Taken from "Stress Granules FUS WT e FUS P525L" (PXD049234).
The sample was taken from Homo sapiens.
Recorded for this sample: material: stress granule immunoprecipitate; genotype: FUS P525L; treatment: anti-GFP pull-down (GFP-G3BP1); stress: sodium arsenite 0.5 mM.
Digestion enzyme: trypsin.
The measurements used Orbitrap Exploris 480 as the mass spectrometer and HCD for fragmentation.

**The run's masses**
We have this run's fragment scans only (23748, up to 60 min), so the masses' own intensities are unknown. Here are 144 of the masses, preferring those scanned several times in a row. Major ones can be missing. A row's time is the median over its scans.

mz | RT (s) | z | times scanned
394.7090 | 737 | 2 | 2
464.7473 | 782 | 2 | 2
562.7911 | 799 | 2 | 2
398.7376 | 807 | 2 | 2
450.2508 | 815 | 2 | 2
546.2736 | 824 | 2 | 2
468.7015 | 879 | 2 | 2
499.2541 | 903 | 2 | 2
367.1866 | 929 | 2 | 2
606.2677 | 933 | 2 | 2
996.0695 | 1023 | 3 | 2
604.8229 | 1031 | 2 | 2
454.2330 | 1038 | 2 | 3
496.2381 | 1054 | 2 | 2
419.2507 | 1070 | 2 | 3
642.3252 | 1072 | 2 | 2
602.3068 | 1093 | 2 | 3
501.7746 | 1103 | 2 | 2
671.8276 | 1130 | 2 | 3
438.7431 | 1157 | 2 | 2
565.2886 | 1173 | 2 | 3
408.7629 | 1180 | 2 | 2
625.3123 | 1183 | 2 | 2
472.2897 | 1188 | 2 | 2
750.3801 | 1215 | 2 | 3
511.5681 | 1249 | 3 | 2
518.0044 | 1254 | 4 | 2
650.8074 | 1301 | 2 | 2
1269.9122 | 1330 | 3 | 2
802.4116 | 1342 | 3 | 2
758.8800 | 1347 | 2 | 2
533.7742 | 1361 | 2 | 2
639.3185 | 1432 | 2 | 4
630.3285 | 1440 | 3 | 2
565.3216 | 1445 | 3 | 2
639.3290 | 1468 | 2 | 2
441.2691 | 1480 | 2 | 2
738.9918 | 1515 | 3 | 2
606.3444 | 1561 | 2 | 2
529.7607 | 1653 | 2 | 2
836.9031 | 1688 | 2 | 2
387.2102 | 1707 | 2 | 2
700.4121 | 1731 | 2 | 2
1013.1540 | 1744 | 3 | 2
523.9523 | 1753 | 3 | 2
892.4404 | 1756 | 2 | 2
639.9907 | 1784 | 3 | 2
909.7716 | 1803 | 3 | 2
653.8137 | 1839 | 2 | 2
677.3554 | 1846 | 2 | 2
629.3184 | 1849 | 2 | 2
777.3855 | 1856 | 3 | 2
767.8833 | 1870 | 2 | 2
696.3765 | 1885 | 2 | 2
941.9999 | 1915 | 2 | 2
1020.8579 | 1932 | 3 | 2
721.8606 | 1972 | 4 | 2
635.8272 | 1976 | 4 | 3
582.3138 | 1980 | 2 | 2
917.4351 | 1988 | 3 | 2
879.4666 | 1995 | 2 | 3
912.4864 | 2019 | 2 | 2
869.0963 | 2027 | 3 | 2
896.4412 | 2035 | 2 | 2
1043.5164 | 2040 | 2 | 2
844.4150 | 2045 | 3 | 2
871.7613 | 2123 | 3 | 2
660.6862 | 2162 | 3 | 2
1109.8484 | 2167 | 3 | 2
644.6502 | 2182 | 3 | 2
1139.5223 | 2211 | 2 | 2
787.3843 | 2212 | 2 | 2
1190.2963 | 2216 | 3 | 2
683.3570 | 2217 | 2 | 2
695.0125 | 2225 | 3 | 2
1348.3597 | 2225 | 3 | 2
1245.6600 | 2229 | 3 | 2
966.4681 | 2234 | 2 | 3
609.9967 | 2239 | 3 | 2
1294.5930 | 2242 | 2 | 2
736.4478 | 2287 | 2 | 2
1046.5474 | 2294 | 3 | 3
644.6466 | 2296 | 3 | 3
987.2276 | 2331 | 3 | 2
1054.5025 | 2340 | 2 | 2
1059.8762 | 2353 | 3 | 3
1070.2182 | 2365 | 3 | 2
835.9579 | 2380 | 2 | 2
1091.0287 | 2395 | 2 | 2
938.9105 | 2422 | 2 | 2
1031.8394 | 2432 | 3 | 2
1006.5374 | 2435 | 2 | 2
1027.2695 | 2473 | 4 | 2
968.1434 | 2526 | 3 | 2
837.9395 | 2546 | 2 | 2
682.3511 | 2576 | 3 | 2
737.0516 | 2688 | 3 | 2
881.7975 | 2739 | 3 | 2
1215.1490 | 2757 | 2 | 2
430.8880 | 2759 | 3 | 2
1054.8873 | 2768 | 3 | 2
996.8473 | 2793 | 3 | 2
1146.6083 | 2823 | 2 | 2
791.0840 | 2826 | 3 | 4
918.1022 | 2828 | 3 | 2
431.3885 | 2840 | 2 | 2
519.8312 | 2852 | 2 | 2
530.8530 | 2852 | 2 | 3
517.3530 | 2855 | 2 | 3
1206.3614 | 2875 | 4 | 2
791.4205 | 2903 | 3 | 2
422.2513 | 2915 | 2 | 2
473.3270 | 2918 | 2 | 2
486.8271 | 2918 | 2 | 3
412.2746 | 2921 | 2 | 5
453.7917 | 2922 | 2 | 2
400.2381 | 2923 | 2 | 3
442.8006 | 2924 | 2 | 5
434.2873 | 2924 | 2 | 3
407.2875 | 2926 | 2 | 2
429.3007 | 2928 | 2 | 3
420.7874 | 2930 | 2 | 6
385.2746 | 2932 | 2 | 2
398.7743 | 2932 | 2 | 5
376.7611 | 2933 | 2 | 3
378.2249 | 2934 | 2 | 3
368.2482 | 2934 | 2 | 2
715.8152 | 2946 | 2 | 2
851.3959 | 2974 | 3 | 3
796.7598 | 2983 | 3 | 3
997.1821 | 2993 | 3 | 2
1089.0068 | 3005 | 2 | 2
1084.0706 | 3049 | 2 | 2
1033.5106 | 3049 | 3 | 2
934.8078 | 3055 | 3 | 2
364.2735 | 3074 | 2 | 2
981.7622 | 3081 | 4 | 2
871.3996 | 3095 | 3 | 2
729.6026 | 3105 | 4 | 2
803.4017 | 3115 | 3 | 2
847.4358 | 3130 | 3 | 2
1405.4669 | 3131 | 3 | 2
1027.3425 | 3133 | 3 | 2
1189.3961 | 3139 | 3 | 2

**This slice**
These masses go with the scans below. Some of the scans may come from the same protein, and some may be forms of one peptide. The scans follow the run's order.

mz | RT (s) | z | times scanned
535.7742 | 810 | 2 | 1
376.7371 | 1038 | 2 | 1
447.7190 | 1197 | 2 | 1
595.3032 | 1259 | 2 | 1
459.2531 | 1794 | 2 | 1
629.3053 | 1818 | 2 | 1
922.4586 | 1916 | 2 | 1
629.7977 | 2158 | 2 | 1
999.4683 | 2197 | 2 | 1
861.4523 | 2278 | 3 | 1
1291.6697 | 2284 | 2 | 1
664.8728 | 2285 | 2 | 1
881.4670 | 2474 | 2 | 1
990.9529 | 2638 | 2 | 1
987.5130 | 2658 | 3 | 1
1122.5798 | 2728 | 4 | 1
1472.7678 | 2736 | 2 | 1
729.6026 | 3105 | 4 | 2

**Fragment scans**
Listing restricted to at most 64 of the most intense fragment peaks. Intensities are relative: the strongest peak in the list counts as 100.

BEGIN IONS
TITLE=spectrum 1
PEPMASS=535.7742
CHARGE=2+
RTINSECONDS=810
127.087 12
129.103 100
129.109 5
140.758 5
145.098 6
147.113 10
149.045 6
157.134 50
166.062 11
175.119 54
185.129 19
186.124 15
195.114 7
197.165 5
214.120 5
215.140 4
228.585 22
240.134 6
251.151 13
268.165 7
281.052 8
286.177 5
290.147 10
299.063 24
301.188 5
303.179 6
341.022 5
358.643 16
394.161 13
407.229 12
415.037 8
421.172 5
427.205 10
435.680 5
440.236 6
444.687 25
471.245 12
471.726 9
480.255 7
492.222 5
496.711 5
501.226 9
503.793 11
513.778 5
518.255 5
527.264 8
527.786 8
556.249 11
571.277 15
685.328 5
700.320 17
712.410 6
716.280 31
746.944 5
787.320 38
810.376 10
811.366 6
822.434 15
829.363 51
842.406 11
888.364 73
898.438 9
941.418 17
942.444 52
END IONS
Interpretation: KLEEMHQR, very high
Fragment annotation:
* 175.119 = y1
* 303.179 = y2
* 440.236 = y3
* 471.726 = y7^2
* 527.264 = precursor-NH3^2
* 571.277 = y4
* 700.320 = y5
* 829.363 = y6
* 942.444 = y7
Probable second peptide in the scan: ALTAC[Carbamidomethyl]EHDR (2+, m/z 536.75): b2 185.129, b3 286.177, y2 290.147, y3 427.205, y4 556.249, y5 716.280, y6 787.320, y7 888.364

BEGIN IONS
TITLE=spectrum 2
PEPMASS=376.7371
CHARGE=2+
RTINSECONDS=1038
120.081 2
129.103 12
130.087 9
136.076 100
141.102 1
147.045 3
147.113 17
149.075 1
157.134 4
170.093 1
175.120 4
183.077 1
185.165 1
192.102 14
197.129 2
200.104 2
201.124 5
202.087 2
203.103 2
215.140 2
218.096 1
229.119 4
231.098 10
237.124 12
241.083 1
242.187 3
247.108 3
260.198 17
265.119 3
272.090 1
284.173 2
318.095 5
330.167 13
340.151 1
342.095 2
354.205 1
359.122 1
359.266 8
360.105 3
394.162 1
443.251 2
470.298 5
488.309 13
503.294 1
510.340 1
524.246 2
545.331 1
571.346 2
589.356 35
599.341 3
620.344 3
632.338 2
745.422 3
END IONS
Interpretation: unidentified

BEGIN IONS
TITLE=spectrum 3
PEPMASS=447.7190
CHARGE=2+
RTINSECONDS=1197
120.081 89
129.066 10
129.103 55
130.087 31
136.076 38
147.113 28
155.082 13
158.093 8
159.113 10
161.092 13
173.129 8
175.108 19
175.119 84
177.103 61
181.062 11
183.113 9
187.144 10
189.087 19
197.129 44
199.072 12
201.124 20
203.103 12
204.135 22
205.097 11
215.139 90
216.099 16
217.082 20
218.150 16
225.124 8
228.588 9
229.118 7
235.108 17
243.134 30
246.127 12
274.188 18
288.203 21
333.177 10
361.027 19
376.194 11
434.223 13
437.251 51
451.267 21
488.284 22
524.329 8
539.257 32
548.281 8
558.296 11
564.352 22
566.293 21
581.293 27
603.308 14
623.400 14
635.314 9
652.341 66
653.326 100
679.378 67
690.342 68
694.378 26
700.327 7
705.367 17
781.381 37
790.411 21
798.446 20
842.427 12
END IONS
Interpretation: GFSDAEIR, very high
Fragment annotation:
* 120.081 = immonium F
* 158.093 = y1-NH3
* 175.119 = y1
* 177.103 = a2
* 205.097 = b2
* 288.203 = y2
* 488.284 = y4
* 603.308 = y5
* 690.342 = y6

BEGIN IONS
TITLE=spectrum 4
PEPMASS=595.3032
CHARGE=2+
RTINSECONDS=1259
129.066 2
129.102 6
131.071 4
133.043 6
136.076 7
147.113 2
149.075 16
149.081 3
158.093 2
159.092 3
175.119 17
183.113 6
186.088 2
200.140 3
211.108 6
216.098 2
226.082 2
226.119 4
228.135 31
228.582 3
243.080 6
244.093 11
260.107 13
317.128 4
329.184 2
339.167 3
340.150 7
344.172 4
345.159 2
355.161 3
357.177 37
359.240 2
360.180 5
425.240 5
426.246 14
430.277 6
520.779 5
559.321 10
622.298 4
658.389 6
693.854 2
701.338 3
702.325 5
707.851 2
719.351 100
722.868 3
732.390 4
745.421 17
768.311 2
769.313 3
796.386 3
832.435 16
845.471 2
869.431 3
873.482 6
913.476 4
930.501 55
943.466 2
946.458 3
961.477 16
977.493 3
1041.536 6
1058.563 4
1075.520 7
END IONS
Interpretation: MQGQSVEAALR, very high
Fragment annotation:
* 158.093 = y1-NH3
* 175.119 = y1
* 243.080 = b2-NH3
* 260.107 = b2
* 317.128 = b3
* 359.240 = y3
* 430.277 = y4
* 520.779 = y10-H2O^2
* 559.321 = y5
* 658.389 = y6
* 745.421 = y7
* 873.482 = y8
* 913.476 = y9-NH3
* 930.501 = y9
* 1041.536 = y10-NH3
* 1058.563 = y10

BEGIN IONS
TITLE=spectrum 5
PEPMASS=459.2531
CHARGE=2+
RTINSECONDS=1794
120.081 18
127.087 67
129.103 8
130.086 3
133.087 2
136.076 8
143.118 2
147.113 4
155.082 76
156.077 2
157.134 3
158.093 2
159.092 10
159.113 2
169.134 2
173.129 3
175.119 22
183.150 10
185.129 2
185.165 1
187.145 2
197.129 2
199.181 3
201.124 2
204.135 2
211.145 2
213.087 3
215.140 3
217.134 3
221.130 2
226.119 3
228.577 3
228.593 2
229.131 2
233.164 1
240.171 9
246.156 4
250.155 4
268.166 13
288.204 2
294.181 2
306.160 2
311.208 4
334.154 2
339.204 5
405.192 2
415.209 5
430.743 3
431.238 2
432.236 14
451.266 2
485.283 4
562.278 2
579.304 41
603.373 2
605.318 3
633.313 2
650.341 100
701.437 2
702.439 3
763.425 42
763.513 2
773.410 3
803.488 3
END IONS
Interpretation: GPIAFWAR, very high
Fragment annotation:
* 120.081 = immonium F
* 127.087 = a2
* 155.082 = b2
* 157.134 = int IA-CO
* 158.093 = y1-NH3
* 159.092 = immonium W
* 175.119 = y1
* 183.150 = int PI-CO
* 185.129 = int IA
* 211.145 = int PI
* 229.131 = y2-NH3
* 240.171 = a3
* 246.156 = y2
* 250.155 = b3-H2O
* 268.166 = b3
* 306.160 = int FW-CO
* 311.208 = a4
* 334.154 = int FW
* 339.204 = b4
* 405.192 = int AFW
* 415.209 = y3-NH3
* 430.743 = y7^2
* 432.236 = y3
* 562.278 = y4-NH3
* 579.304 = y4
* 633.313 = y5-NH3
* 650.341 = y5
* 763.425 = y6

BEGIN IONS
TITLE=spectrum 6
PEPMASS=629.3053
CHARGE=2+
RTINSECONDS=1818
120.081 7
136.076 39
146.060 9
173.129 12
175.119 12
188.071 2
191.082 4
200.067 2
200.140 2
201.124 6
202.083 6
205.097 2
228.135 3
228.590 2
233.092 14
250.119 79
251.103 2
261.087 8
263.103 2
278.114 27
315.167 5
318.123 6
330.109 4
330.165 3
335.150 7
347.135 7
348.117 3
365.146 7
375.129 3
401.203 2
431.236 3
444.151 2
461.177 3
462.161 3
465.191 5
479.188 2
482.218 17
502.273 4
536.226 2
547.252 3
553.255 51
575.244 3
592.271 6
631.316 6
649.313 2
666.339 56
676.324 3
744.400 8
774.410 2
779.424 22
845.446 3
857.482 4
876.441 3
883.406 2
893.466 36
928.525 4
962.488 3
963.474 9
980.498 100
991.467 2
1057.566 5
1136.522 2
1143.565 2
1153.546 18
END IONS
Interpretation: NYSNLLAFC[Carbamidomethyl]R, very high
Fragment annotation:
* 120.081 = immonium F
* 136.076 = immonium Y
* 175.119 = y1
* 200.140 = int NL-CO
* 202.083 = int SN
* 228.135 = int NL
* 233.092 = int YS-H2O
* 250.119 = a2
* 251.103 = int YS
* 261.087 = b2-NH3
* 278.114 = b2
* 315.167 = int SNL
* 318.123 = y2-NH3
* 335.150 = y2
* 347.135 = b3-H2O
* 348.117 = b3-NH3
* 365.146 = b3
* 461.177 = b4-H2O
* 462.161 = b4-NH3
* 465.191 = y3-NH3
* 479.188 = b4
* 482.218 = y3
* 536.226 = y4-NH3
* 553.255 = y4
* 575.244 = b5-NH3
* 592.271 = b5
* 649.313 = y5-NH3
* 666.339 = y5
* 779.424 = y6
* 876.441 = y7-NH3
* 893.466 = y7
* 962.488 = y8-H2O
* 963.474 = y8-NH3
* 980.498 = y8
* 1143.565 = y9

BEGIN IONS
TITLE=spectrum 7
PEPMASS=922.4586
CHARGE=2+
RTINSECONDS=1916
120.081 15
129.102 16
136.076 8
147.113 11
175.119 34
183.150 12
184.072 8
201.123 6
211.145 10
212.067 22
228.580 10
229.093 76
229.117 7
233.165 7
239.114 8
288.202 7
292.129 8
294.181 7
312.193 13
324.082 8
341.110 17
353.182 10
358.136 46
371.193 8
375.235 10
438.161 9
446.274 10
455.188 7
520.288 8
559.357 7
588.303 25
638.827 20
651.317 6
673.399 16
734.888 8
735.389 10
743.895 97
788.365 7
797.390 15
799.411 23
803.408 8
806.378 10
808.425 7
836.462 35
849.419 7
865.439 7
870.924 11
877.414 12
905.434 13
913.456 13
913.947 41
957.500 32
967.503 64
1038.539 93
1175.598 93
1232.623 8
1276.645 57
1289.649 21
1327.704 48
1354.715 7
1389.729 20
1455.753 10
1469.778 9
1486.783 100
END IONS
Interpretation: NNEPLTHAMYNLASLR, very high
Fragment annotation:
* 136.076 = immonium Y
* 175.119 = y1
* 183.150 = int PL-CO
* 201.123 = int SL
* 211.145 = int PL
* 212.067 = b2-NH3
* 229.093 = b2
* 239.114 = int TH
* 288.202 = y2
* 294.181 = int PLT-H2O
* 312.193 = int PLT
* 341.110 = b3-NH3
* 358.136 = b3
* 375.235 = y3
* 438.161 = b4-NH3
* 446.274 = y4
* 455.188 = b4
* 520.288 = int PLTHA
* 559.357 = y5
* 588.303 = y10^2
* 638.827 = y11^2
* 673.399 = y6
* 734.888 = y13-H2O^2
* 735.389 = y13-NH3^2
* 743.895 = y13^2
* 788.365 = b7-H2O
* 799.411 = y14-H2O^2
* 806.378 = b7
* 836.462 = y7
* 849.419 = a8
* 865.439 = y15^2
* 877.414 = b8
* 913.456 = precursor-H2O^2
* 913.947 = precursor-NH3^2
* 967.503 = y8
* 1038.539 = y9
* 1175.598 = y10
* 1276.645 = y11
* 1389.729 = y12
* 1486.783 = y13

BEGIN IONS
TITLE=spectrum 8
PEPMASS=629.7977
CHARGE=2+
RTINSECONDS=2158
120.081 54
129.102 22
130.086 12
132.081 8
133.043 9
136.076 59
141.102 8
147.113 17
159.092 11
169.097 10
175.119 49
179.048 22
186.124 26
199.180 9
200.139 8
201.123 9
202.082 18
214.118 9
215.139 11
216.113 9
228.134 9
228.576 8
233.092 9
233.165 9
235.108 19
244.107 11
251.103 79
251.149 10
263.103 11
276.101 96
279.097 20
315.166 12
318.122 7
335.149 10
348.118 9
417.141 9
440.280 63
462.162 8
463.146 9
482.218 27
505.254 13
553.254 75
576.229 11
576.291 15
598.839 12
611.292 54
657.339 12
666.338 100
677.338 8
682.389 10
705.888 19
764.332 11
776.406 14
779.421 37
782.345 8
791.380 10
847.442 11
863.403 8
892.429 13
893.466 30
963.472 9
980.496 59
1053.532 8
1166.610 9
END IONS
Against scan 6, this peptide measures about 0.98 Da heavier. The peaks in common include scan 6's y1, y2, y3, y4, y5, y6, y7 and y8. Shifted by that mass: that scan's b2 to 279.097.
Interpretation: N[Deamidated]YSNLLAFC[Carbamidomethyl]R, very high
Fragment annotation:
* 120.081 = immonium F
* 133.043 = immonium C(cam)
* 136.076 = immonium Y
* 175.119 = y1
* 200.139 = int NL-CO
* 202.082 = int SN
* 228.134 = int NL
* 251.103 = a2
* 279.097 = b2
* 315.166 = int SNL
* 318.122 = y2-NH3
* 335.149 = y2
* 348.118 = b3-H2O
* 462.162 = b4-H2O
* 463.146 = b4-NH3
* 482.218 = y3
* 553.254 = y4
* 576.229 = b5-NH3
* 666.338 = y5
* 779.421 = y6
* 893.466 = y7
* 963.472 = y8-NH3
* 980.496 = y8

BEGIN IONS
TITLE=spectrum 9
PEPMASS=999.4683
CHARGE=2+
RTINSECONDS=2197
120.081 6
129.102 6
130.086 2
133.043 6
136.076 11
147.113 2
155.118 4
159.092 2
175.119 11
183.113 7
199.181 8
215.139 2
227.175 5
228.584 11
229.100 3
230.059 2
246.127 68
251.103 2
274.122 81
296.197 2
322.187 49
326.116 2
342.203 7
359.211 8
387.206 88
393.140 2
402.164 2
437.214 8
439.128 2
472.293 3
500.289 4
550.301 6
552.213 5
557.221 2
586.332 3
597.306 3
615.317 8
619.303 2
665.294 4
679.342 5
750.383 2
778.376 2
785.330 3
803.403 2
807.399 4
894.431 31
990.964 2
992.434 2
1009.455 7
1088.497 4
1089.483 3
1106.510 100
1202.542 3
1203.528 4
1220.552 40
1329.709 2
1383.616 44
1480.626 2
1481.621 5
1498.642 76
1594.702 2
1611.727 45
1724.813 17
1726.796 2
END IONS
Interpretation: C[Carbamidomethyl]LLIDYNPDSQELDFR, very high
Fragment annotation:
* 120.081 = immonium F
* 133.043 = a1
* 136.076 = immonium Y
* 175.119 = y1
* 199.181 = int LL-CO
* 227.175 = int LL
* 246.127 = a2
* 274.122 = b2
* 322.187 = y2
* 342.203 = int LID
* 359.211 = a3
* 387.206 = b3
* 393.140 = int DYN
* 437.214 = y3
* 472.293 = a4
* 500.289 = b4
* 550.301 = y4
* 557.221 = int PDSQE
* 597.306 = b5-H2O
* 615.317 = b5
* 679.342 = y5
* 750.383 = a6
* 778.376 = b6
* 807.399 = y6
* 894.431 = y7
* 992.434 = y8-NH3
* 1009.455 = y8
* 1088.497 = y9-H2O
* 1089.483 = y9-NH3
* 1106.510 = y9
* 1202.542 = y10-H2O
* 1203.528 = y10-NH3
* 1220.552 = y10
* 1383.616 = y11
* 1480.626 = y12-H2O
* 1481.621 = y12-NH3
* 1498.642 = y12
* 1594.702 = y13-NH3
* 1611.727 = y13
* 1724.813 = y14

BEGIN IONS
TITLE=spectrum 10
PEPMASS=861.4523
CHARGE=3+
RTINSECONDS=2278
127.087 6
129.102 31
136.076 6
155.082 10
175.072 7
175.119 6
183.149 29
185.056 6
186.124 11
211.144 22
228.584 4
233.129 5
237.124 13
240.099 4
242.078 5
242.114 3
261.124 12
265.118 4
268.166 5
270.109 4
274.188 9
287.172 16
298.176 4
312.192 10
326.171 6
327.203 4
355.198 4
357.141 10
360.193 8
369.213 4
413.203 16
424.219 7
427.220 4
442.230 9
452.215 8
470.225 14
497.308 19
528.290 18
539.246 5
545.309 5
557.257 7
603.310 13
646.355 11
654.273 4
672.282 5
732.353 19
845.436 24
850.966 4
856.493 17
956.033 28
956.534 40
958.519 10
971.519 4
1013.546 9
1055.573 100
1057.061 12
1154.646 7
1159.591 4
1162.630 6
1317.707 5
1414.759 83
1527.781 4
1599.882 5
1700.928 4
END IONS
Interpretation: DSGPLSDPITGKPYVPLLEAEEVR, very high
Fragment annotation:
* 127.087 = int GP-CO
* 136.076 = immonium Y
* 155.082 = int GP
* 175.072 = a2
* 175.119 = y1
* 183.149 = int PL-CO
* 185.056 = b2-H2O
* 186.124 = int GK
* 211.144 = int PL
* 233.129 = int PY-CO
* 242.078 = b3-H2O
* 242.114 = int SGP
* 261.124 = int PY
* 268.166 = int GPL
* 274.188 = y2
* 287.172 = int TGK
* 298.176 = int PLS
* 312.192 = int PIT
* 326.171 = int DPI
* 355.198 = int SGPL
* 357.141 = b4
* 360.193 = int PYV
* 369.213 = int PITG
* 413.203 = int PLSD
* 427.220 = int DPIT
* 442.230 = a5
* 452.215 = b5-H2O
* 470.225 = b5
* 497.308 = int PITGK
* 528.290 = y9^2
* 539.246 = b6-H2O
* 557.257 = b6
* 603.310 = y5
* 654.273 = b7-H2O
* 672.282 = b7
* 732.353 = y6
* 845.436 = y7
* 850.966 = y15^2
* 956.033 = y17^2
* 956.534 = y17^2 M+1
* 958.519 = y8
* 1013.546 = y18^2
* 1055.573 = y9
* 1057.061 = y19^2
* 1154.646 = y10
* 1317.707 = y11
* 1414.759 = y12
* 1527.781 = b15
* 1599.882 = y14
* 1700.928 = y15

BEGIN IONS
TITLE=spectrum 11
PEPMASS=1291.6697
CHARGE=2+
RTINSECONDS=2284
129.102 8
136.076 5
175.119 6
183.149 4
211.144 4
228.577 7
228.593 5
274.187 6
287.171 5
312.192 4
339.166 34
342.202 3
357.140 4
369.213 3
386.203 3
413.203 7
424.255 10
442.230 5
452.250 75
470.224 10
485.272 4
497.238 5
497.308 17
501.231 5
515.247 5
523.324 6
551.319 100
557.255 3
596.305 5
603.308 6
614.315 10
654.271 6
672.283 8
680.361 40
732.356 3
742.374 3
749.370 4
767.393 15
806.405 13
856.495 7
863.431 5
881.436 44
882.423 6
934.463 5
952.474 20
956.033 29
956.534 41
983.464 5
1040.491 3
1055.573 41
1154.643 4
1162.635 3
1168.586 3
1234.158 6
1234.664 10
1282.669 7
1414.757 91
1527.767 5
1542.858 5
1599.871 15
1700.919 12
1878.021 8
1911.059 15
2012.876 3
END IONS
Same neutral mass as scan 10, at another charge and at about the same time. The peaks in common include scan 10's y5, y6, y9, y10, y12, y14, y15 and y17^2.
Interpretation: DSGPLSDPITGKPYVPLLEAEEVR, very high
Fragment annotation:
* 136.076 = immonium Y
* 175.119 = y1
* 274.187 = y2
* 287.171 = int TGK
* 312.192 = int PIT
* 357.140 = b4
* 369.213 = int PITG
* 386.203 = y3-NH3
* 413.203 = int PLSD
* 442.230 = a5
* 470.224 = b5
* 497.308 = int PITGK
* 515.247 = y4-NH3
* 557.255 = b6
* 603.308 = y5
* 654.271 = b7-H2O
* 672.283 = b7
* 732.356 = y6
* 882.423 = b9
* 956.033 = y17^2
* 956.534 = y17^2 M+1
* 983.464 = b10
* 1040.491 = b11
* 1055.573 = y9
* 1154.643 = y10
* 1168.586 = b12
* 1234.158 = y23^2
* 1234.664 = y23^2 M+1
* 1282.669 = precursor-H2O^2
* 1414.757 = y12
* 1527.767 = b15
* 1542.858 = y13
* 1599.871 = y14
* 1700.919 = y15
* 1911.059 = y17

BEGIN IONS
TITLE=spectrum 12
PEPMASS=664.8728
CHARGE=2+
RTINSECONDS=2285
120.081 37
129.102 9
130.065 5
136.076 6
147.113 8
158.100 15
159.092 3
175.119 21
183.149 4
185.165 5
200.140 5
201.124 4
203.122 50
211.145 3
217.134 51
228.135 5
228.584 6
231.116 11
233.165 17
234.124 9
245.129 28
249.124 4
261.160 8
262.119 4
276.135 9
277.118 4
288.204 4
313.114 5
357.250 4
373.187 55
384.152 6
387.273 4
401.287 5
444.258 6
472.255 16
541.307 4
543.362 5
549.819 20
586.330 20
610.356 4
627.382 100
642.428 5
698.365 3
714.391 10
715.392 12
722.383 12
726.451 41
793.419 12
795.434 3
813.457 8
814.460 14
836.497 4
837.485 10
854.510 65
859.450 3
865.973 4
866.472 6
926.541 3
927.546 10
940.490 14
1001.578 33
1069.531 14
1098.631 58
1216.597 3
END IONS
Interpretation: MVPFQVPEILR, very high
Fragment annotation:
* 120.081 = immonium F
* 175.119 = y1
* 200.140 = int QV-CO
* 203.122 = a2
* 217.134 = int PF-CO
* 228.135 = int QV
* 231.116 = b2
* 245.129 = int PF
* 276.135 = int FQ
* 288.204 = y2
* 373.187 = int PFQ
* 401.287 = y3
* 472.255 = int VPFQ
* 541.307 = y9-NH3^2
* 549.819 = y9^2
* 610.356 = y5-NH3
* 627.382 = y5
* 726.451 = y6
* 836.497 = y7-H2O
* 837.485 = y7-NH3
* 854.510 = y7
* 1001.578 = y8
* 1098.631 = y9
Probable second peptide in the scan: LFEFAGYDVLR (2+, m/z 665.34): b2 261.160, y3 387.273, y6 722.383, y7 793.419, y8 940.490, y9 1069.531, y10 1216.597

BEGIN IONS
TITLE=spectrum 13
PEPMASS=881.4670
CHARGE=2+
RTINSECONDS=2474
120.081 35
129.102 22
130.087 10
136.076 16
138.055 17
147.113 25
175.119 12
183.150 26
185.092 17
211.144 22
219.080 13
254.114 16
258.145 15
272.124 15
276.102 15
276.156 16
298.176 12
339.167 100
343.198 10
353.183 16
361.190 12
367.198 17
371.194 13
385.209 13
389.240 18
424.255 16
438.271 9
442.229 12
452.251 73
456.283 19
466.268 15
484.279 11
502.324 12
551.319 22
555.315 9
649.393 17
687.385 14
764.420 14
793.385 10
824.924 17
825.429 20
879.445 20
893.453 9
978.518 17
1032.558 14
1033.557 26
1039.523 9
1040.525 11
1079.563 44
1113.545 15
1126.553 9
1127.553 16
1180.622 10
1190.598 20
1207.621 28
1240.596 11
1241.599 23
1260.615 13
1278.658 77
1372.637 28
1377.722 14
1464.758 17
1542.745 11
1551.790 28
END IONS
Interpretation: LPSSVAQTVDDFLLEK, very high
Fragment annotation:
* 120.081 = immonium F
* 129.102 = y1-H2O
* 130.087 = y1-NH3
* 147.113 = y1
* 183.150 = a2
* 185.092 = int PS
* 211.144 = b2
* 254.114 = int PSS-H2O
* 258.145 = y2-H2O
* 272.124 = int PSS
* 276.156 = y2
* 298.176 = b3
* 367.198 = b4-H2O
* 371.194 = int PSSV
* 385.209 = b4
* 389.240 = y3
* 442.229 = int PSSVA
* 456.283 = a5
* 466.268 = b5-H2O
* 484.279 = b5
* 502.324 = y4
* 555.315 = b6
* 649.393 = y5
* 764.420 = y6
* 824.924 = y15^2
* 825.429 = y15^2 M+1
* 879.445 = y7
* 978.518 = y8
* 1079.563 = y9
* 1113.545 = b11
* 1190.598 = y10-NH3
* 1207.621 = y10
* 1260.615 = b12
* 1278.658 = y11
* 1377.722 = y12
* 1464.758 = y13
* 1551.790 = y14

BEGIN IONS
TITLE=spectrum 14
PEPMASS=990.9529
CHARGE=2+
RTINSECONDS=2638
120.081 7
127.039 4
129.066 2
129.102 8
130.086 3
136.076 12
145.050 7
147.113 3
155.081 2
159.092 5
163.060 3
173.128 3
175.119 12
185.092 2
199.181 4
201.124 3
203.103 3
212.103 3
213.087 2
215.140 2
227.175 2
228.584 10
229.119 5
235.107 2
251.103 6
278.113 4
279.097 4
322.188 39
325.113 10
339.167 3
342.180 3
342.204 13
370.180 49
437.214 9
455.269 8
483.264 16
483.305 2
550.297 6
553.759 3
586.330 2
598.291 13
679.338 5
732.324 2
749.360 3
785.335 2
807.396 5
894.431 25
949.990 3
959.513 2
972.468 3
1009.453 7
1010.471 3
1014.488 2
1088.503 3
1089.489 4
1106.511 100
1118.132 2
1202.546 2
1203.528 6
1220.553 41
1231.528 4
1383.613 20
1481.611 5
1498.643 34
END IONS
Against scan 9, the neutral mass is about 17.03 Da lighter. Recurring here: that scan's y5, y6, y7, y8, y9, y10, y11 and y12. Moved by the same mass: that scan's b3 to 370.180, b4 to 483.264, b5 to 598.291.
Interpretation: C[Pyro-carbamidomethyl]LLIDYNPDSQELDFR, moderate
Fragment annotation:
* 120.081 = immonium F
* 136.076 = immonium Y
* 175.119 = y1
* 185.092 = int PD-CO
* 199.181 = int LL-CO
* 201.124 = int ID-CO
* 212.103 = int NP
* 213.087 = int PD
* 227.175 = int LL
* 229.119 = int ID
* 251.103 = int DY-CO
* 278.113 = int YN
* 279.097 = int DY
* 322.188 = y2
* 342.204 = int LID
* 370.180 = b3
* 437.214 = y3
* 455.269 = a4
* 483.264 = b4
* 550.297 = y4
* 553.759 = y9^2
* 598.291 = b5
* 679.338 = y5
* 807.396 = y6
* 894.431 = y7
* 1009.453 = y8
* 1088.503 = y9-H2O
* 1089.489 = y9-NH3
* 1106.511 = y9
* 1202.546 = y10-H2O
* 1203.528 = y10-NH3
* 1220.553 = y10
* 1383.613 = y11
* 1481.611 = y12-NH3
* 1498.643 = y12

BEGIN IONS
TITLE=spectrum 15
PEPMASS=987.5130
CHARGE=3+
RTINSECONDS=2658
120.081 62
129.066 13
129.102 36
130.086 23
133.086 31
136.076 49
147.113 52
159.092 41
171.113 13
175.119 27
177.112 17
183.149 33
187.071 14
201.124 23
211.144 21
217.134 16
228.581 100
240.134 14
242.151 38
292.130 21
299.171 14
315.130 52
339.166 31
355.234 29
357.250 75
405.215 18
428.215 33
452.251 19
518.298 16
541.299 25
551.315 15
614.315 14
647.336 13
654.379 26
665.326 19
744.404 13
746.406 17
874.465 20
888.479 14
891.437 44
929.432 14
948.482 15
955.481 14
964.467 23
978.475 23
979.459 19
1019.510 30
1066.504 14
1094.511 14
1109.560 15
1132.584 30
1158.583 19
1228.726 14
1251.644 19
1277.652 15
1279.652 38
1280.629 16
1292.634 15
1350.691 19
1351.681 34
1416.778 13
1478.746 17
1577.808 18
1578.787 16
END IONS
Interpretation: GEQILLSDNAASLAVQAFLQM[Oxidation]C[Carbamidomethyl]NLPIK, very high
Fragment annotation:
* 120.081 = immonium F
* 129.102 = y1-H2O
* 130.086 = y1-NH3
* 147.113 = y1
* 187.071 = b2
* 299.171 = int AVQ
* 315.130 = b3
* 355.234 = int QIL
* 357.250 = y3
* 428.215 = b4
* 541.299 = b5
* 654.379 = b6
* 744.404 = y6
* 891.437 = y7
* 1019.510 = y8
* 1132.584 = y9
* 1279.652 = y10
* 1350.691 = y11
* 1478.746 = y12
* 1577.808 = y13

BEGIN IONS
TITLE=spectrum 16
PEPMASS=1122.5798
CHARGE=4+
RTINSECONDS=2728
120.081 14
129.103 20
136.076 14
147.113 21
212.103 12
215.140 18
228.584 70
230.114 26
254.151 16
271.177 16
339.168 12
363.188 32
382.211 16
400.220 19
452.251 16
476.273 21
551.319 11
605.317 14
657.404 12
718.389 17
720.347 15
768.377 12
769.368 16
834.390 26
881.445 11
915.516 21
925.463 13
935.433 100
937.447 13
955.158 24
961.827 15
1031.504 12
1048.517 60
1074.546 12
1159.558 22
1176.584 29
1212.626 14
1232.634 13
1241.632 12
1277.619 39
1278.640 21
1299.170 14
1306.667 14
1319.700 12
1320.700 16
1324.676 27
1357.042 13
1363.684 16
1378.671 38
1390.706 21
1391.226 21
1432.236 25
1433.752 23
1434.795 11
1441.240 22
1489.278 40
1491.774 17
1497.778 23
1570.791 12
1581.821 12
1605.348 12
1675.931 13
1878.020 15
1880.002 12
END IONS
Interpretation: LGTQPYFFNKQPTELDALVFGHLYTILTTQLTNDELSEK at M+2, high
Fragment annotation:
* 120.081 = immonium F
* 129.103 = y1-H2O
* 136.076 = immonium Y
* 147.113 = y1
* 212.103 = int TQ-H2O
* 215.140 = int TI
* 230.114 = int TQ
* 254.151 = b3-H2O
* 363.188 = y3
* 382.211 = b4-H2O
* 400.220 = b4
* 476.273 = y4
* 605.317 = y5
* 720.347 = y6
* 834.390 = y7
* 935.433 = y8
* 937.447 = b8-NH3
* 1031.504 = y9-NH3
* 1048.517 = y9
* 1159.558 = y10-NH3
* 1176.584 = y10
* 1277.619 = y11
* 1306.667 = b11-H2O
* 1324.676 = b11
* 1378.671 = y12
* 1390.706 = b24^2
* 1432.236 = b25-H2O^2
* 1441.240 = b25^2
* 1489.278 = b26-NH3^2
* 1491.774 = y13
* 1497.778 = b26^2

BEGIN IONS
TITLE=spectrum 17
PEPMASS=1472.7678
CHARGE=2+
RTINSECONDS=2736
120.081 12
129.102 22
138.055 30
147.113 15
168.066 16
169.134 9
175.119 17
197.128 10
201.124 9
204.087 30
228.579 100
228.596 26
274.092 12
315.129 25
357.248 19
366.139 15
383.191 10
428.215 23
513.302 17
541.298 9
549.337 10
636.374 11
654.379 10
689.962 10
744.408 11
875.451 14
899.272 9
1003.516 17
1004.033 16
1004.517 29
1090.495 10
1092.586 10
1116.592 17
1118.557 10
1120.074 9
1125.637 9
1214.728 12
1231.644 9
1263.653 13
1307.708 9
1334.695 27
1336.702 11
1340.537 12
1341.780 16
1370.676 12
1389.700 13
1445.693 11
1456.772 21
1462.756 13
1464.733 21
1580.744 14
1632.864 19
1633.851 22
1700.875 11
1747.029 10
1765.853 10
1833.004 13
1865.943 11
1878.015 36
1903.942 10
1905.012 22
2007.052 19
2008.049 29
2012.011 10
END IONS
Against scan 15, this peptide measures about 16.00 Da lighter. Recurring here: scan 15's b3, b4, b5, b6, y1, y3 and y6. Moved by the same mass: that scan's y7 to 875.451, y8 to 1003.516, y9 to 1116.592, y10 to 1263.653, y11 to 1334.695.
Interpretation: GEQILLSDNAASLAVQAFLQMC[Carbamidomethyl]NLPIK, very high
Fragment annotation:
* 120.081 = immonium F
* 129.102 = y1-H2O
* 147.113 = y1
* 315.129 = b3
* 357.248 = y3
* 428.215 = b4
* 513.302 = a5
* 541.298 = b5
* 636.374 = b6-H2O
* 654.379 = b6
* 744.408 = y6
* 875.451 = y7
* 1003.516 = y8
* 1116.592 = y9
* 1263.653 = y10
* 1334.695 = y11
* 1462.756 = y12
* 1632.864 = y14

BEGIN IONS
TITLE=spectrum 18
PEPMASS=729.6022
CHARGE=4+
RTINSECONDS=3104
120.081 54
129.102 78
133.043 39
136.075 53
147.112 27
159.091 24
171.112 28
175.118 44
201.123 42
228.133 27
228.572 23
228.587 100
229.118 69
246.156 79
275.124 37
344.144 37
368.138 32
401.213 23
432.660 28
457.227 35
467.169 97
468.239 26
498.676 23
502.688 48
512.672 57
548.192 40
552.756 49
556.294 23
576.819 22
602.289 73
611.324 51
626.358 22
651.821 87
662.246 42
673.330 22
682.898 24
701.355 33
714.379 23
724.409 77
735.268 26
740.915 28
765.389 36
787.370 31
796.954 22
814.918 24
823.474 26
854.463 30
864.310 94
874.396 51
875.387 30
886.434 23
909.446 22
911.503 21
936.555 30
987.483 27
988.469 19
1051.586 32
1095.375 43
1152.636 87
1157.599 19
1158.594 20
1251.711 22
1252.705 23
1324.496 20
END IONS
Interpretation: HHESEDEC[Carbamidomethyl]ALDLDLVTDLVLHIDAR, very high
Fragment annotation:
* 133.043 = immonium C(cam)
* 175.118 = y1
* 246.156 = y2
* 275.124 = b2
* 344.144 = int DLD
* 368.138 = b6^2
* 432.660 = b7^2
* 457.227 = int LDLD
* 512.672 = b8^2
* 548.192 = b9^2
* 576.819 = y10^2
* 611.324 = y5
* 626.358 = y11^2
* 662.246 = b11^2
* 682.898 = y12^2
* 724.409 = y6
* 735.268 = b6
* 796.954 = y14^2
* 823.474 = y7
* 854.463 = y15^2
* 864.310 = b7
* 936.555 = y8
* 1051.586 = y9
* 1095.375 = b9
* 1152.636 = y10
* 1251.711 = y11
* 1252.705 = y11 M+1
Probable second peptide in the scan: HVDAHATLSDGVVVQVMGLLSNSGQPER (4+, m/z 729.87): y3 401.213, y7 787.370, y8 874.396, y9 987.483

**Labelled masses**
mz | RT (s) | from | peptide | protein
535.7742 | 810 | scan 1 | KLEEMHQR | SCLT1
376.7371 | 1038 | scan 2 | no label | -
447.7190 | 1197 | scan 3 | GFSDAEIR | CHD1
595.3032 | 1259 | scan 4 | MQGQSVEAALR | IKBKG
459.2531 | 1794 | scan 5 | GPIAFWAR | MAGED2
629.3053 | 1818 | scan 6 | NYSNLLAFC[Carbamidomethyl]R | MTX2
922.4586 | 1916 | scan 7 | NNEPLTHAMYNLASLR | DHX30
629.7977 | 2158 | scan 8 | N[Deamidated]YSNLLAFC[Carbamidomethyl]R | MTX2
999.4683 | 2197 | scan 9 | C[Carbamidomethyl]LLIDYNPDSQELDFR | PPAN
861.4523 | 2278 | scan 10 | DSGPLSDPITGKPYVPLLEAEEVR | DHX30
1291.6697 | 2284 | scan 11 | DSGPLSDPITGKPYVPLLEAEEVR | DHX30
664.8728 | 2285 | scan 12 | MVPFQVPEILR | DHX30
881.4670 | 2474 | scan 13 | LPSSVAQTVDDFLLEK | CEP164
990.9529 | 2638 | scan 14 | C[Pyro-carbamidomethyl]LLIDYNPDSQELDFR (uncertain) | PPAN, if the peptide is right
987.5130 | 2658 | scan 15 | GEQILLSDNAASLAVQAFLQM[Oxidation]C[Carbamidomethyl]NLPIK | MTX2
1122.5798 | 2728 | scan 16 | LGTQPYFFNKQPTELDALVFGHLYTILTTQLTNDELSEK at M+2 | MTX2
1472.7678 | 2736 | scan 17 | GEQILLSDNAASLAVQAFLQMC[Carbamidomethyl]NLPIK | MTX2
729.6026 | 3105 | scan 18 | HHESEDEC[Carbamidomethyl]ALDLDLVTDLVLHIDAR | DHX30

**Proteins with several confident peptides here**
- Scans 6, 8, 15, 16 and 17: 3 peptides of Metaxin-2 (MTX2, O75431). These scans cover residues 30-56, 197-235 and 238-247 of its 263 residues.
- Scans 7, 10, 11, 12 and 18: 4 peptides of ATP-dependent RNA helicase DHX30 (DHX30, Q7L2E3). These scans cover residues 321-336, 389-412, 641-665 and 803-813 of its 1194 residues.